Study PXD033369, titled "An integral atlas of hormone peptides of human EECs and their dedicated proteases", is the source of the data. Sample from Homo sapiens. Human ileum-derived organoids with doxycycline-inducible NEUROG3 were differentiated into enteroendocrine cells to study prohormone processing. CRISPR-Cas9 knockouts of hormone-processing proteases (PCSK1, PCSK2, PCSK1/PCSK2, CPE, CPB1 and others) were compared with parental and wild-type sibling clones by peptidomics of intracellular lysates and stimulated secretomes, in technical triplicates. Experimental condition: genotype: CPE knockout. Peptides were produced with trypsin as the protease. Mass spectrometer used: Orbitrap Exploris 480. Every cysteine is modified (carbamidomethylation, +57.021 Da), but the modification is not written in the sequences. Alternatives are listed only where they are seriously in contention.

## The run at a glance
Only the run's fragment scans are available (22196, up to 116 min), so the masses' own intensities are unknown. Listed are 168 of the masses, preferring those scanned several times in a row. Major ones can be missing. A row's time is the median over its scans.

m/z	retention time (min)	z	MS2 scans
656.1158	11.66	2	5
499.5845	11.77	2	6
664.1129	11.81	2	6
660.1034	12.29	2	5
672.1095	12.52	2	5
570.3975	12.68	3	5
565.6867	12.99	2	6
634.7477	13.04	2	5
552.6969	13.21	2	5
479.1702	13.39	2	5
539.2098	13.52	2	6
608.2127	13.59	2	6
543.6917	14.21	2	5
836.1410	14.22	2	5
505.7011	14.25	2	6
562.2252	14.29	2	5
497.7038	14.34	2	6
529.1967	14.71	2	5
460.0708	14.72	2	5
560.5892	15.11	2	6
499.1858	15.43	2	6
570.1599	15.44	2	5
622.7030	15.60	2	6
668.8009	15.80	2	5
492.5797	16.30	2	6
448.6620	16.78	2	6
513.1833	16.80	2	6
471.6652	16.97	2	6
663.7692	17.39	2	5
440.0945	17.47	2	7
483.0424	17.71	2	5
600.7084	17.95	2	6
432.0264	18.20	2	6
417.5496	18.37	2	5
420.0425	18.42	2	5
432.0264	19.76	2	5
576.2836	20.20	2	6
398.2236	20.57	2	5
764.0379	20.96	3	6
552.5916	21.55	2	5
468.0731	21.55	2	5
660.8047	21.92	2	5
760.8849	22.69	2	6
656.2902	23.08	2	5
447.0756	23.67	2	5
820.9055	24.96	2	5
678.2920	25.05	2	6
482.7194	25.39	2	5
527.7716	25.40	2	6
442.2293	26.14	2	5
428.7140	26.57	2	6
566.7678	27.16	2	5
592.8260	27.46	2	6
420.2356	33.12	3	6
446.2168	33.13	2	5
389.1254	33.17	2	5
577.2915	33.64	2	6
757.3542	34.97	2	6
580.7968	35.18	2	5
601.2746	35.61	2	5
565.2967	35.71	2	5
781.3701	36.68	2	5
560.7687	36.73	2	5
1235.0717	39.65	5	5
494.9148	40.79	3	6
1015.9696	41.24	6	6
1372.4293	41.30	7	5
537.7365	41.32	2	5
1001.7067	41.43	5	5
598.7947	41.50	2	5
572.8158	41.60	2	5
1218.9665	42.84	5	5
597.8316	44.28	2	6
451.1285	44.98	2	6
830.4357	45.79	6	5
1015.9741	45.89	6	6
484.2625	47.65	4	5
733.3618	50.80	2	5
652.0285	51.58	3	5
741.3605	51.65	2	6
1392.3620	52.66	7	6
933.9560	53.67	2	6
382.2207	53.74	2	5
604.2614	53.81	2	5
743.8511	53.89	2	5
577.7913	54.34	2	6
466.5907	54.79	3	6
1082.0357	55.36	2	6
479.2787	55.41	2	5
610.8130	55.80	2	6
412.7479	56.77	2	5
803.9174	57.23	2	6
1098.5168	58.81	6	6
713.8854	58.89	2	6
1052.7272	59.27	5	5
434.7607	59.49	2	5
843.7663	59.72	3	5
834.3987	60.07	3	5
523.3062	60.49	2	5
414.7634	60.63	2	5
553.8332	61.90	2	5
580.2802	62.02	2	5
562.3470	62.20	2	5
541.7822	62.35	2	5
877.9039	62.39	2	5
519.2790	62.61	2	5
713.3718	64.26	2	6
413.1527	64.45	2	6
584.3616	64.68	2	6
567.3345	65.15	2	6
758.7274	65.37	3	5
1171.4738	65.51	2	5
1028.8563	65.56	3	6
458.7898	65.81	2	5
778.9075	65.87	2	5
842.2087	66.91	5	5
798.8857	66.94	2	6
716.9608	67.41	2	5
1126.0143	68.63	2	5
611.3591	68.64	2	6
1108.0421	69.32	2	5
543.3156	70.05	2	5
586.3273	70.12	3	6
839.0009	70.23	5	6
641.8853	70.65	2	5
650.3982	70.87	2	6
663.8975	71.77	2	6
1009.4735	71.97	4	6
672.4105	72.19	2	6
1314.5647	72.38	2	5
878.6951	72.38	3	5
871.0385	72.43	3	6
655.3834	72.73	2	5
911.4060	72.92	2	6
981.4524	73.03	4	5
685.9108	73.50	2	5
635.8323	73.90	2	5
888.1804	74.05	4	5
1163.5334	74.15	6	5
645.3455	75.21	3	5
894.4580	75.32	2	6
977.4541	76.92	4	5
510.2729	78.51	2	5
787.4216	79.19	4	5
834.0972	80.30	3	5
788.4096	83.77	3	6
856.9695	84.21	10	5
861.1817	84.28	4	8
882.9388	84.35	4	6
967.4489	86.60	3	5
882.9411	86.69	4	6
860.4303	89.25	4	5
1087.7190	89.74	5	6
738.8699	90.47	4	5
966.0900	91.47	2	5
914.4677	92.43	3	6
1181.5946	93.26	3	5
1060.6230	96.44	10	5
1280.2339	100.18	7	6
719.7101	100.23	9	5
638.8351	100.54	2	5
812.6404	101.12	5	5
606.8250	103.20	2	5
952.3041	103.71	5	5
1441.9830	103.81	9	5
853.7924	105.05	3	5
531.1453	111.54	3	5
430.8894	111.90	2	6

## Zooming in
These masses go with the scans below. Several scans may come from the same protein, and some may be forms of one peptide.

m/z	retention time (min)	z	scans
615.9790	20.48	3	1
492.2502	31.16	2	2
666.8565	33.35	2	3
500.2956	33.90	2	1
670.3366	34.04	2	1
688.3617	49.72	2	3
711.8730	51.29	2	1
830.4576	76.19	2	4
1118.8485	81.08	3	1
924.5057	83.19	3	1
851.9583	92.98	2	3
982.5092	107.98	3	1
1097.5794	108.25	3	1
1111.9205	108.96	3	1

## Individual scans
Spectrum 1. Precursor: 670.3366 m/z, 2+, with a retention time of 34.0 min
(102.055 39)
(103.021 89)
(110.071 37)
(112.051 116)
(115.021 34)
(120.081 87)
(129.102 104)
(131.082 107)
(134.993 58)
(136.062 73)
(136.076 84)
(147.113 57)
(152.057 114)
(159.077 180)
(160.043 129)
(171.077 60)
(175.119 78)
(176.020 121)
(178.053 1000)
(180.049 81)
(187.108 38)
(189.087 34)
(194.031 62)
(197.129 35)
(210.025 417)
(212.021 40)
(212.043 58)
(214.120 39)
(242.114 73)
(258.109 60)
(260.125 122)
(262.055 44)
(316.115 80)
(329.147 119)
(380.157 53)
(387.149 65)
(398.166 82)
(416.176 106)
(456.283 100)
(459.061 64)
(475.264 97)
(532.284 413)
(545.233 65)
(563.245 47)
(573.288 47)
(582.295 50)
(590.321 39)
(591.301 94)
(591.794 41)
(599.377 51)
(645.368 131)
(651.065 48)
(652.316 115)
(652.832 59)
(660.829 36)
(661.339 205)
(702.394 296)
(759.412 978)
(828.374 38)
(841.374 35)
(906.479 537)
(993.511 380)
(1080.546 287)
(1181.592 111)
Marked peaks:
- 175.119: y1 +R
- 475.264: y5
- 532.284: y6 +G
- 645.368: y7 +L
- 702.394: y8 +G
- 759.412: y9 +G
- 906.479: y10 +F
- 993.511: y11 +S
- 1080.546: y12 +S
- 1181.592: y13 +T
- 591.301: y13^2+
- 159.077: b2 +SA
- 260.125: b3 +T
- 582.295: y13-18^2+
- 242.114: b3-18
- 329.147: b4-18
- 416.176: b5-18
- 563.245: b6-18
- 131.082: a2
- 171.077: internal TS-18
- 187.108: internal SV
- 189.087: internal TS
- 120.081: Imm-F
Best match: SATSSFGGLGGGSVR - 99%

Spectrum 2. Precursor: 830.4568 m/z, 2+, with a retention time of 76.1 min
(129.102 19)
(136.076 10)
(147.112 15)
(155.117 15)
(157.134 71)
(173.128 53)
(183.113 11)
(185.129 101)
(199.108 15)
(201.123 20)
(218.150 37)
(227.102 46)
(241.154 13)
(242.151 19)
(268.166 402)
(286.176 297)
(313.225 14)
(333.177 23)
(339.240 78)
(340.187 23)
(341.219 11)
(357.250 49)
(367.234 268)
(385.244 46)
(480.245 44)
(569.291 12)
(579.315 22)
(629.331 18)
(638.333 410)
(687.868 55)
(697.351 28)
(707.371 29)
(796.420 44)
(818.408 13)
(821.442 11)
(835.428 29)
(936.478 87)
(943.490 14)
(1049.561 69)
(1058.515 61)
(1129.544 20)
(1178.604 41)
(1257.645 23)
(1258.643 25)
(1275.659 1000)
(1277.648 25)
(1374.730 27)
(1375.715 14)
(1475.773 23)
Marked peaks:
- 147.112: y1 +K
- 218.150: y2 +A
- 333.177: y3 +D
- 480.245: y4 +F
- 579.315: y5 +V
- 707.371: y6 +Q
- 835.428: y7 +Q
- 936.478: y8 +T
- 1049.561: y9 +L
- 1178.604: y10 +E
- 1275.659: y11 +P
- 638.333: y11^2+
- 1374.730: y12 +V
- 687.868: y12^2+
- 1475.773: y13 +T
- 185.129: b2 +AL
- 286.176: b3 +T
- 385.244: b4 +V
- 129.102: y1-18
- 201.123: y2-17
- 818.408: y7-17
- 1257.645: y11-18
- 1258.643: y11-17
- 629.331: y11-18^2+
- 268.166: b3-18
- 367.234: b4-18
- 157.134: a2
- 357.250: a4
- 821.442: precursor-18^2+
- 199.108: internal PE-28
- 227.102: internal PE
- 340.187: internal PEL
- 569.291: internal PELTQ
- 697.351: internal PELTQQ
Best match: ALTVPELTQQVFDAK - 99%

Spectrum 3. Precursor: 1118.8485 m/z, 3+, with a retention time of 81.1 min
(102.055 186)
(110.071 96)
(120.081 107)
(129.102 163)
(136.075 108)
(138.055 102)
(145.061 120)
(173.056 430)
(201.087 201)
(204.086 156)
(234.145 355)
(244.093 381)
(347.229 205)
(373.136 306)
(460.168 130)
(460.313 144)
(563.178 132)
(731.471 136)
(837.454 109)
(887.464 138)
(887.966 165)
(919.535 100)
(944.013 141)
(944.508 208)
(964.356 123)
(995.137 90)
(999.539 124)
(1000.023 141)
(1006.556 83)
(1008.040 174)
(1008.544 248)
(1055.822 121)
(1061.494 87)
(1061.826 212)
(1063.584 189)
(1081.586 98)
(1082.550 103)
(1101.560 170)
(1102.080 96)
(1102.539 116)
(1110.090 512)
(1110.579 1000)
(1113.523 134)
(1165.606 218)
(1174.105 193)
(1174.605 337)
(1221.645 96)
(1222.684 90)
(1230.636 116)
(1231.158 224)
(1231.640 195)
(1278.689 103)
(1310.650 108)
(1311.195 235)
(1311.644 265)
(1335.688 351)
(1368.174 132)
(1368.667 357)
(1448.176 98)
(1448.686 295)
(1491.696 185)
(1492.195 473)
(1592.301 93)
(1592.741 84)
Marked peaks:
- 234.145: y2 +SK
- 347.229: y3 +I
- 460.313: y4 +L
- 731.471: y7 +GTL
- 919.535: y9 +GM
- 1006.556: y10 +S
- 1063.584: y11 +G
- 1221.645: y13 +GT
- 1278.689: y14 +G
- 1335.688: y15 +G
- 887.464: y19^2+
- 944.013: y20^2+ +L
- 1008.040: y21^2+ +Q
- 1081.586: y22^2+ +F
- 1110.090: y23^2+ +G
- 1174.105: y24^2+ +Q
- 1230.636: y25^2+ +L
- 1310.650: y26^2+ +C
- 1368.174: y27^2+ +D
- 1448.176: y28^2+ +C
- 1491.696: y29^2+ +S
- 173.056: b1 +[+43.0058]-E
- 244.093: b2 +A
- 373.136: b3 +E
- 460.168: b4 +S
- 129.102: y1-18
- 999.539: y21-17^2+
- 1101.560: y23-17^2+
- 1165.606: y24-17^2+
- 145.061: a1
- 201.087: internal AE
- 102.055: Imm-E
- 110.071: Imm-H
- 120.081: Imm-F
- 887.966: y19^2+ iso1
- 944.508: y20^2+ iso1
- 1008.544: y21^2+ iso1
- 1174.605: y24^2+ iso1
- 1368.667: y27^2+ iso1
- 1448.686: y28^2+ iso1
- 1492.195: y29^2+ iso1
Best match: [+43.0058]-EAESCDCLQGFQLTHSLGGGTGSGMGTLLISK - 60% / [+43.0058]-EAESCDCLQGFQLTHSLGGGTGSGMGTLLLSK - 30%
Leucine and isoleucine cannot be told apart here.

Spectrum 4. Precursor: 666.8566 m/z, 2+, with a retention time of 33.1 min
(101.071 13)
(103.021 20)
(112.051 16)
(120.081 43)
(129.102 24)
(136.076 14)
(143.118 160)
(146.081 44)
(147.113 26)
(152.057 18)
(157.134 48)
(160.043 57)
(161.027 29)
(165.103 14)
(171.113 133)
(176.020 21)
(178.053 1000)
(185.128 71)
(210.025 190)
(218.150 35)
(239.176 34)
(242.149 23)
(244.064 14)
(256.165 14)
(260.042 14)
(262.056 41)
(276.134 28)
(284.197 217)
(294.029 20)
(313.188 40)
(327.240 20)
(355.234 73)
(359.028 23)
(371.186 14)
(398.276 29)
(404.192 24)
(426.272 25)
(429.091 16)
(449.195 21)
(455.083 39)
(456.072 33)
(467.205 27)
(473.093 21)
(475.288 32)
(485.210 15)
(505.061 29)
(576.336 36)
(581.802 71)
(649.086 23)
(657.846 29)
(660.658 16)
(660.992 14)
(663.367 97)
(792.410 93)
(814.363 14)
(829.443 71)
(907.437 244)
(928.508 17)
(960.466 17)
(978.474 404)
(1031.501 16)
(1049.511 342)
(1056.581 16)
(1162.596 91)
Marked peaks:
- 147.113: y1 +K
- 218.150: y2 +A
- 475.288: y5 +GSI
- 576.336: y6 +T
- 663.367: y7 +S
- 792.410: y8 +E
- 907.437: y9 +D
- 978.474: y10 +A
- 1049.511: y11 +A
- 1162.596: y12 +L
- 581.802: y12^2+
- 171.113: b2 +GI
- 284.197: b3 +L
- 355.234: b4 +A
- 426.272: b5 +A
- 129.102: y1-18
- 960.466: y10-18
- 1031.501: y11-18
- 143.118: a2
- 327.240: a4
- 398.276: a5
- 657.846: precursor-18^2+
- 157.134: internal LA-28
- 185.128: internal LA
- 256.165: internal LAA
Best match: GILAADESTGSIAK - 99%

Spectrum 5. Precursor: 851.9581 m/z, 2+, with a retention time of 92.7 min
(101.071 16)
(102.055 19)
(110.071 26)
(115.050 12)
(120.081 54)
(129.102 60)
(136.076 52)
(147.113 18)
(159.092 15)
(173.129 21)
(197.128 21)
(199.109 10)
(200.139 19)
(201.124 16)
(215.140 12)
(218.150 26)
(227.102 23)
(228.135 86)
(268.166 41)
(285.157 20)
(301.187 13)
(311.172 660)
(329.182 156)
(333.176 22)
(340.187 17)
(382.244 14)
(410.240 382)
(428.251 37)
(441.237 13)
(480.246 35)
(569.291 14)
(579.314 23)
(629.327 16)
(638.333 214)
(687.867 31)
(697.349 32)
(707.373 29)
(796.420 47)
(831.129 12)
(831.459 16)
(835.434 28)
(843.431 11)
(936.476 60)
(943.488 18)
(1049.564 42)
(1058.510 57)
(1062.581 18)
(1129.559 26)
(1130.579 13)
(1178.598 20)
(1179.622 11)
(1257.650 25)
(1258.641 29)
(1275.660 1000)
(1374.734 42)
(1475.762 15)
Against scan 2, this peptide measures about 43.00 Da heavier. Shared peaks include that scan's y8, y9, y10, y11, y11^2+, y12, y12^2+ and y13. Moved by the same mass: scan 2's b2 to 228.135, b3 to 329.182, b4 to 428.251.
Marked peaks:
- 147.113: y1 +K
- 218.150: y2 +A
- 333.176: y3 +D
- 480.246: y4 +F
- 579.314: y5 +V
- 707.373: y6 +Q
- 835.434: y7 +Q
- 936.476: y8 +T
- 1049.564: y9 +L
- 1178.598: y10 +E
- 1275.660: y11 +P
- 638.333: y11^2+
- 1374.734: y12 +V
- 687.867: y12^2+
- 1475.762: y13 +T
- 115.050: b1 +[+43.0058]-A
- 228.135: b2 +L
- 329.182: b3 +T
- 428.251: b4 +V
- 129.102: y1-18
- 201.124: y2-17
- 1257.650: y11-18
- 1258.641: y11-17
- 629.327: y11-18^2+
- 311.172: b3-18
- 410.240: b4-18
- 200.139: a2
- 301.187: a3
- 197.128: internal VP
- 199.109: internal PE-28
- 215.140: internal LT
- 227.102: internal PE
- 340.187: internal PEL
- 441.237: internal PELT
- 569.291: internal PELTQ
- 697.349: internal PELTQQ
- 101.071: Imm-Q
- 102.055: Imm-E
- 120.081: Imm-F
Best match: [+43.0058]-ALTVPELTQQVFDAK - 85%

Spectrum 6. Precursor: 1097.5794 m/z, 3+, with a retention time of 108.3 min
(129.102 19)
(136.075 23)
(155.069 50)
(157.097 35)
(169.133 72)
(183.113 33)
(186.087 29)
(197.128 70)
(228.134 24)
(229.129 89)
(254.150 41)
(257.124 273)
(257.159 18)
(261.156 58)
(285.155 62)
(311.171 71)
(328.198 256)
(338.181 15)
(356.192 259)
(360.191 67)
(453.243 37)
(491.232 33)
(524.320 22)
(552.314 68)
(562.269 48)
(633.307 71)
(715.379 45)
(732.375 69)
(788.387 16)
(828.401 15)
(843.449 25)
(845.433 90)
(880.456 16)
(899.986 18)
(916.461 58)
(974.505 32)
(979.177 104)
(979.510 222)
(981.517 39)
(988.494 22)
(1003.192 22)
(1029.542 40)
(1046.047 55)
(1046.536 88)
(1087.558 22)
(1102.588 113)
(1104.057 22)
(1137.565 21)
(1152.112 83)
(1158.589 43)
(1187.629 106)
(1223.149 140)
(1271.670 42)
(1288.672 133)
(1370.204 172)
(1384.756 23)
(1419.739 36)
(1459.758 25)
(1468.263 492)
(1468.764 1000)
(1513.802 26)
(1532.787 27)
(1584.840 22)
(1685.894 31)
Marked peaks:
- 261.156: y2 +NK
- 845.433: y8
- 916.461: y9 +A
- 1029.542: y10 +L
- 1158.589: y11 +E
- 1271.670: y12 +L
- 1384.756: y13 +I
- 1513.802: y14 +E
- 1584.840: y15 +A
- 1685.894: y16 +T
- 843.449: y16^2+
- 899.986: y17^2+ +L
- 981.517: y18^2+ +Y
- 1046.047: y19^2+ +E
- 1102.588: y20^2+ +L
- 1152.112: y21^2+ +V
- 1187.629: y22^2+ +A
- 1223.149: y23^2+ +A
- 1288.672: y24^2+ +M
- 1370.204: y25^2+ +Y
- 1419.739: y26^2+ +V
- 1468.263: y27^2+ +P
- 157.097: b2 +VG
- 228.134: b3 +A
- 285.155: b4 +G
- 356.192: b5 +A
- 453.243: b6 +P
- 552.314: b7 +V
- 715.379: b8 +Y
- 988.494: b11 +MAA
- 1087.558: b12 +V
- 1459.758: y27-17^2+
- 338.181: b5-18
- 828.401: b9-18
- 129.102: a2
- 257.159: a4
- 328.198: a5
- 524.320: a7
- 169.133: internal PV-28
- 186.087: internal NA
- 197.128: internal PV
- 257.124: internal NAA
- 360.191: internal PVY
- 491.232: internal PVYM
- 562.269: internal PVYMA
- 633.307: internal PVYMAA
- 136.075: Imm-Y
- 1468.764: y27^2+ iso1
Best match: VGAGAPVYMAAVLEYLTAEILELAGNAARDNK - 99%

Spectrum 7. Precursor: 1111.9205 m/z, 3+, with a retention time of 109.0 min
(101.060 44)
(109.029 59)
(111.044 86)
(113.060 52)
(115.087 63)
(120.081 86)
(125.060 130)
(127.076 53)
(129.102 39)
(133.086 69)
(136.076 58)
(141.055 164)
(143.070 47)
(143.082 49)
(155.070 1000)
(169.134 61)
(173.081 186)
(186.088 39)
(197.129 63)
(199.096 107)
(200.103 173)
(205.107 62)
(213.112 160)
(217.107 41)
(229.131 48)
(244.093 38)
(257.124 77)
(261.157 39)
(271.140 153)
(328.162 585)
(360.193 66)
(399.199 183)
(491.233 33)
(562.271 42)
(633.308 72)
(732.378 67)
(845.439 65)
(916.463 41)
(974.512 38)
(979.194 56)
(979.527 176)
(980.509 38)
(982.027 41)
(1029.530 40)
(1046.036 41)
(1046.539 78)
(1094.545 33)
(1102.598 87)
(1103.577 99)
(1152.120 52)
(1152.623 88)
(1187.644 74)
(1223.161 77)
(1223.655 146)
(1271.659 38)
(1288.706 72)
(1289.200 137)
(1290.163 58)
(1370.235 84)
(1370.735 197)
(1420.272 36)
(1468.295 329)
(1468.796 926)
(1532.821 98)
Marked peaks:
- 261.157: y2 +NK
- 845.439: y8
- 916.463: y9 +A
- 1029.530: y10 +L
- 1271.659: y12 +LE
- 1046.036: y19^2+
- 1102.598: y20^2+ +L
- 1152.120: y21^2+ +V
- 1187.644: y22^2+ +A
- 1223.161: y23^2+ +A
- 143.082: b1 +[+43.0058]-V
- 200.103: b2 +G
- 271.140: b3 +A
- 328.162: b4 +G
- 399.199: b5 +A
- 129.102: y1-18
- 115.087: a1
- 186.088: internal GAG
- 257.124: internal NAA
- 360.193: internal PVY
- 491.233: internal PVYM
- 562.271: internal PVYMA
- 633.308: internal PVYMAA
- 136.076: Imm-Y
- 1046.539: y19^2+ iso1
- 1152.623: y21^2+ iso1
- 1223.655: y23^2+ iso1
Best match: [+43.0058]-VGAGAPVYMAAVLEYLTAEILELAGNAARDNK - 40%

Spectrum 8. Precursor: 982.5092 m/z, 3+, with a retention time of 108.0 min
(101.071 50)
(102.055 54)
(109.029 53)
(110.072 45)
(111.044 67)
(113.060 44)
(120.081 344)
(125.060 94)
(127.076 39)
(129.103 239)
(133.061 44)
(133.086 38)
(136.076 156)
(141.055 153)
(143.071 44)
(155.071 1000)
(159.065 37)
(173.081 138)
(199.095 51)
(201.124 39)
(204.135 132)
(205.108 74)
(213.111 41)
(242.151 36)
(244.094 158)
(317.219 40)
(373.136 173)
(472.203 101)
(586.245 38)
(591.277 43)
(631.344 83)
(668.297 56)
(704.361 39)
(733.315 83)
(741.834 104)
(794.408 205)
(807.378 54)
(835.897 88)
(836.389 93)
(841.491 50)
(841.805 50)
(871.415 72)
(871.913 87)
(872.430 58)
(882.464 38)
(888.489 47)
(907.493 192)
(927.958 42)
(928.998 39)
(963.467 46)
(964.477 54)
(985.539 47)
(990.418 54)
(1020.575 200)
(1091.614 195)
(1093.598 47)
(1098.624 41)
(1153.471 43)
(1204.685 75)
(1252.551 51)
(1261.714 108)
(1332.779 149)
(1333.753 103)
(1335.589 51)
Marked peaks:
- 204.135: y2 +KG
- 317.219: y3 +L
- 631.344: y6 +NEA
- 794.408: y7 +Y
- 907.493: y8 +I
- 1020.575: y9 +L
- 1091.614: y10 +A
- 1204.685: y11 +L
- 244.094: b2 +DQ
- 373.136: b3 +E
- 472.203: b4 +V
- 586.245: b5 +N
- 733.315: b6 +F
- 990.418: b8 +QE
- 1153.471: b9 +Y
- 1252.551: b10 +V
- 1335.589: b11-18
- 242.151: internal LGA
- 101.071: Imm-Q
- 102.055: Imm-E
- 120.081: Imm-F
- 136.076: Imm-Y
Best match: DQEVNFQEYVTFLGALALIYNEALKG - 99%

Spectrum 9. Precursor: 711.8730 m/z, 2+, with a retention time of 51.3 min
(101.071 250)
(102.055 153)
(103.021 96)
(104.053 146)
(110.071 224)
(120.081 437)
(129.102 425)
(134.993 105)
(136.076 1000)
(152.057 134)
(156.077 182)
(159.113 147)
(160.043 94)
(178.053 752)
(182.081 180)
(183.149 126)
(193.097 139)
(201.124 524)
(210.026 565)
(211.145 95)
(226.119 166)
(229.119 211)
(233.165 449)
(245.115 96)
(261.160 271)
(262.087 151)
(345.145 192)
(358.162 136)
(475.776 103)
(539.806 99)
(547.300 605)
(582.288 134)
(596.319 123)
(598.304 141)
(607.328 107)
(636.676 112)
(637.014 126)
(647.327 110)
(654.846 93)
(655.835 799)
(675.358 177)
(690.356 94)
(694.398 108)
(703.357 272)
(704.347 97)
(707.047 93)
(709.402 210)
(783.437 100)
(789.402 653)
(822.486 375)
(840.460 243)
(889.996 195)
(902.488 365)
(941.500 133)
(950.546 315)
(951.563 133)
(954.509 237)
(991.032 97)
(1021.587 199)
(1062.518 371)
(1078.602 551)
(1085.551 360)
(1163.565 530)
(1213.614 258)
Marked peaks:
- 182.081: y1 +Y
- 345.145: y2 +Y
- 596.319: b5
- 709.402: b6 +L
- 822.486: b7 +I
- 950.546: b8 +Q
- 475.776: b8^2+
- 1021.587: b9 +A
- 1078.602: b10 +G
- 539.806: b10^2+
- 703.357: precursor-17^2+
- 101.071: Imm-Q
- 136.076: Imm-Y
Best match: LRNPDLIQAGYY - 99%

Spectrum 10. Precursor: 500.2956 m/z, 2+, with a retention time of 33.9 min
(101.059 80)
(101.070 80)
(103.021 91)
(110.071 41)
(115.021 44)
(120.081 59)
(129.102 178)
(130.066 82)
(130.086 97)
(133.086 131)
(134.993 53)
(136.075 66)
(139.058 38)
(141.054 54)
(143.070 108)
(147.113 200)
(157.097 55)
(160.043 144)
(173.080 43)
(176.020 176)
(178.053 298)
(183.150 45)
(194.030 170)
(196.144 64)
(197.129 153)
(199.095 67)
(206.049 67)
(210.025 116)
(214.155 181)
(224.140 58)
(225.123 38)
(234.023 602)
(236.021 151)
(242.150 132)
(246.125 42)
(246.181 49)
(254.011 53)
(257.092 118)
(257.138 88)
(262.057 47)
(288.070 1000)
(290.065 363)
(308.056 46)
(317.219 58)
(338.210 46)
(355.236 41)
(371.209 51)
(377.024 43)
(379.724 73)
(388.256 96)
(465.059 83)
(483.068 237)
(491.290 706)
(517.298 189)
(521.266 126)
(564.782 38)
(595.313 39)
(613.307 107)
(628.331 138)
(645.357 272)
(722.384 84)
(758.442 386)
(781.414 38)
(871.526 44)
Marked peaks:
- 147.113: y1 +K
- 317.219: y3 +GI
- 388.256: y4 +A
- 517.298: y5 +E
- 645.357: y6 +Q
- 758.442: y7 +L
- 379.724: y7^2+
- 871.526: y8 +L
- 242.150: b2 +QL
- 355.236: b3 +L
- 129.102: y1-18
- 130.086: y1-17
- 628.331: y6-17
- 371.209: y7-17^2+
- 224.140: b2-18
- 225.123: b2-17
- 338.210: b3-17
- 595.313: b5-17
- 722.384: b7-18
- 101.070: a1
- 214.155: a2
- 491.290: precursor-18^2+
Best match: QLLQEAGIK - 99%

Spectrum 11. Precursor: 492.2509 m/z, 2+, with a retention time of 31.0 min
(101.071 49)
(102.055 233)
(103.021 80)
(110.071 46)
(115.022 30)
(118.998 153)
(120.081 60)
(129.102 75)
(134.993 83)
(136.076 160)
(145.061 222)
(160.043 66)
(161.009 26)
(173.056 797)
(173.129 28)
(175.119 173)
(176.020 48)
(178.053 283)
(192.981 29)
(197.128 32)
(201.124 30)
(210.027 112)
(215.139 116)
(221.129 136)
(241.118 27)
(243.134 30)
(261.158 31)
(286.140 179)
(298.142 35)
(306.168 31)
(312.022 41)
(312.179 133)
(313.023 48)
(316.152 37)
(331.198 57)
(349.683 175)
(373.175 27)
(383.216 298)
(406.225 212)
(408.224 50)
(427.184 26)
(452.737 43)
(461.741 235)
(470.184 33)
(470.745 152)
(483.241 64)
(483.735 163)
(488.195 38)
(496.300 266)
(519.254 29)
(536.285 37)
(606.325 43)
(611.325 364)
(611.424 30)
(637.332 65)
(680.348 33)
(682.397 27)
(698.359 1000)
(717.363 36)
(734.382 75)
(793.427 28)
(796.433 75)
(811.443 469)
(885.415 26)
Marked peaks:
- 175.119: y1 +R
- 312.179: y2 +H
- 383.216: y3 +A
- 496.300: y4 +I
- 611.325: y5 +D
- 306.168: y5^2+
- 698.359: y6 +S
- 349.683: y6^2+
- 811.443: y7 +L
- 406.225: y7^2+
- 173.056: b1 +[+43.0058]-E
- 286.140: b2 +L
- 373.175: b3 +S
- 488.195: b4 +D
- 680.348: y6-18
- 793.427: y7-18
- 470.184: b4-18
- 145.061: a1
- 483.241: precursor-18^2+
- 483.735: precursor-17^2+
- 173.129: internal LS-28
- 201.124: internal LS
- 298.142: internal LSD-18
- 316.152: internal LSD
- 102.055: Imm-E
- 110.071: Imm-H
Best match: [+43.0058]-ELSDIAHR - 90%

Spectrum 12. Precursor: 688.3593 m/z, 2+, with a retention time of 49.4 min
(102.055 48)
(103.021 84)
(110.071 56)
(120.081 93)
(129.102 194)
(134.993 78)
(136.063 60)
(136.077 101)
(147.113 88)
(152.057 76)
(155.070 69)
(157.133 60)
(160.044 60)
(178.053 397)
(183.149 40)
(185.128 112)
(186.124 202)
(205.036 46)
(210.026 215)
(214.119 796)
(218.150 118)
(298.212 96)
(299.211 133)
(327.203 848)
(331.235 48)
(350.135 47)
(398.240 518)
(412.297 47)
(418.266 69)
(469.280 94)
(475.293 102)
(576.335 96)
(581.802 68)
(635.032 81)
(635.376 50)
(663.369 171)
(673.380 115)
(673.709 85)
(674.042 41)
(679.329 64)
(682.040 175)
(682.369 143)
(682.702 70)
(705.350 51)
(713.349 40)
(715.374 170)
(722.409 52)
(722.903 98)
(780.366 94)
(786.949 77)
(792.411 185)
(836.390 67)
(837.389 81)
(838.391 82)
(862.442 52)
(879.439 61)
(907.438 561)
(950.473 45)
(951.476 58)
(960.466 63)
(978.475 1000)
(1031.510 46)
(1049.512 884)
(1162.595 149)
Relative to scan 4, this peptide measures about 43.01 Da heavier. Recurring here: that scan's y6, y7, y8, y9, y10, y11, y12 and y12^2+. Moved by the same mass: scan 4's b2 to 214.119, b3 to 327.203, b4 to 398.240, b5 to 469.280.
Marked peaks:
- 147.113: y1 +K
- 218.150: y2 +A
- 331.235: y3 +I
- 418.266: y4 +S
- 576.335: y6 +TG
- 663.369: y7 +S
- 792.411: y8 +E
- 907.438: y9 +D
- 978.475: y10 +A
- 1049.512: y11 +A
- 1162.595: y12 +L
- 581.802: y12^2+
- 214.119: b2 +[+43.0058]-GI
- 327.203: b3 +L
- 398.240: b4 +A
- 469.280: b5 +A
- 713.349: b7 +DE
- 129.102: y1-18
- 960.466: y10-18
- 1031.510: y11-18
- 186.124: a2
- 299.211: a3
- 157.133: internal LA-28
- 185.128: internal LA
- 298.212: internal ILA
- 102.055: Imm-E
Best match: [+43.0058]-GILAADESTGSIAK - 90%

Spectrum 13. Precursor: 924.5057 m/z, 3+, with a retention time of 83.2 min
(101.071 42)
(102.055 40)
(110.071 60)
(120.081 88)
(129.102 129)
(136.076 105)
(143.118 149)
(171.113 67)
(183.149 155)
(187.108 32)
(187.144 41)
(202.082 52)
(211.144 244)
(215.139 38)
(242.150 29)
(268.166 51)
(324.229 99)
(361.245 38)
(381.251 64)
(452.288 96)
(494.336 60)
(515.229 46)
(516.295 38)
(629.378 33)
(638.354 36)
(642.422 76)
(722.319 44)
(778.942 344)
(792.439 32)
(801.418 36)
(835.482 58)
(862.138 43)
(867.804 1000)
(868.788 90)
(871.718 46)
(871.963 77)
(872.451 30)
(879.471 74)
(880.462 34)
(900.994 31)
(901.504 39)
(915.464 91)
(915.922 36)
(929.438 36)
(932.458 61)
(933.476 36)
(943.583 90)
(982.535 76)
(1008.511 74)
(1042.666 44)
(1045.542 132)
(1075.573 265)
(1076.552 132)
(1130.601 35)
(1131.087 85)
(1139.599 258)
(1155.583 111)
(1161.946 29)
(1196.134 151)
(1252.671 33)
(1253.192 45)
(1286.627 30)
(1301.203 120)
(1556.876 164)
Marked peaks:
- 361.245: y3 +TLK
- 642.422: y6 +PAI
- 943.583: y9 +STL
- 1042.666: y10 +V
- 1556.876: y14
- 778.942: y14^2+
- 835.482: y15^2+ +I
- 900.994: y16^2+ +M
- 982.535: y17^2+ +Y
- 1075.573: y19^2+ +GE
- 1139.599: y20^2+ +Q
- 1196.134: y21^2+ +I
- 1252.671: y22^2+ +L
- 1301.203: y23^2+ +P
- 867.804: y23^3+
- 171.113: b2 +AV
- 268.166: b3 +P
- 381.251: b4 +L
- 494.336: b5 +I
- 129.102: y1-18
- 1130.601: y20-18^2+
- 1131.087: y20-17^2+
- 143.118: a2
- 324.229: internal PLI
- 452.288: internal PLIQ
- 515.229: internal PCEK
- 638.354: internal PLIQGE
- 101.071: Imm-Q
- 102.055: Imm-E
- 136.076: Imm-Y
Best match: AVPLIQGEYMIPCEKVSTLPAITLK - 99%

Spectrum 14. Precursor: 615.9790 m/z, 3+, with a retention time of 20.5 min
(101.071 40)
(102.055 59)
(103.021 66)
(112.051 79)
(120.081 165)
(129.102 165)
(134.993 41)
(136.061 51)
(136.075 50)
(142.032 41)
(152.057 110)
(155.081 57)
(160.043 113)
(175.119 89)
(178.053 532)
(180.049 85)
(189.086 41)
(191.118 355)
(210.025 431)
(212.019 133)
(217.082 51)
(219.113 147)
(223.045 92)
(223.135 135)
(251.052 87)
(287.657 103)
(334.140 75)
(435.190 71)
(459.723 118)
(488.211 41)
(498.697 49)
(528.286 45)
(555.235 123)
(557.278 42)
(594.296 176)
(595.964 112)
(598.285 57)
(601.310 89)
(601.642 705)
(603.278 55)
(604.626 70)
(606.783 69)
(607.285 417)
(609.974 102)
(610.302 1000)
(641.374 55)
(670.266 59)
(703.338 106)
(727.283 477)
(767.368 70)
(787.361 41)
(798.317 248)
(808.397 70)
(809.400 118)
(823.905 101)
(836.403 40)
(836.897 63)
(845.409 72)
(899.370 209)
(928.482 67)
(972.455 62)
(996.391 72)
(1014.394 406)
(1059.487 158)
Marked peaks:
- 175.119: y1 +R
- 223.135: y3^2+ +NR
- 287.657: y4^2+ +E
- 703.338: y5 +E
- 459.723: y7^2+ +NT
- 603.278: y10^2+ +GTE
- 767.368: y13^2+ +QSI
- 823.905: y14^2+ +L
- 528.286: b4
- 641.374: b5 +I
- 928.482: b8 +GTE
- 836.403: b14^2+
- 557.278: y4-17
- 787.361: y6-17
- 609.974: precursor-18^3+
- 610.302: precursor-17^3+
- 101.071: Imm-Q
- 102.055: Imm-E
Best match: [+43.0058]-RLQSIGTENTEENRR - 55%

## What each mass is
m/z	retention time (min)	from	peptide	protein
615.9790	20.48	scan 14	[+43.0058]-RLQSIGTENTEENRR (uncertain)	ALDOA, if the peptide is right
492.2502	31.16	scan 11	[+43.0058]-ELSDIAHR	ALDOA
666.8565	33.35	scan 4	GILAADESTGSIAK	ALDOA
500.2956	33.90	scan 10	QLLQEAGIK	PAICS
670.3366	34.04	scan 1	SATSSFGGLGGGSVR	KRT19 (or a close relative)
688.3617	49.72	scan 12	[+43.0058]-GILAADESTGSIAK	ALDOA
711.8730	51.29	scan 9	LRNPDLIQAGYY	NLRP2
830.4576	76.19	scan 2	ALTVPELTQQVFDAK	TUBB
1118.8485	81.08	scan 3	[+43.0058]-EAESCDCLQGFQLTHSLGGGTGSGMGTLLISK (I or L uncertain)	TUBB (or a close relative)
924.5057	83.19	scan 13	AVPLIQGEYMIPCEKVSTLPAITLK	CTSD
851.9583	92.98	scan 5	[+43.0058]-ALTVPELTQQVFDAK	TUBB
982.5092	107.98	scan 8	DQEVNFQEYVTFLGALALIYNEALKG	S100A6
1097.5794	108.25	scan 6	VGAGAPVYMAAVLEYLTAEILELAGNAARDNK	H2AC18 (or a close relative)
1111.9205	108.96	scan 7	[+43.0058]-VGAGAPVYMAAVLEYLTAEILELAGNAARDNK (only a guess)	H2AC18 (or a close relative), if the peptide is right

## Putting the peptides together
- Scans 2, 3 and 5: 2 peptides of Tubulin beta chain (TUBB, P07437). These scans cover residues 123-154 and 283-297 of its 444 residues. 1 of the peptides could also come from a close relative.
- Scans 4, 11 and 12: 2 peptides of Fructose-bisphosphate aldolase A (ALDOA, P04075). These scans cover residues 15-22 and 29-42 of its 364 residues. Scan 14 may belong here too.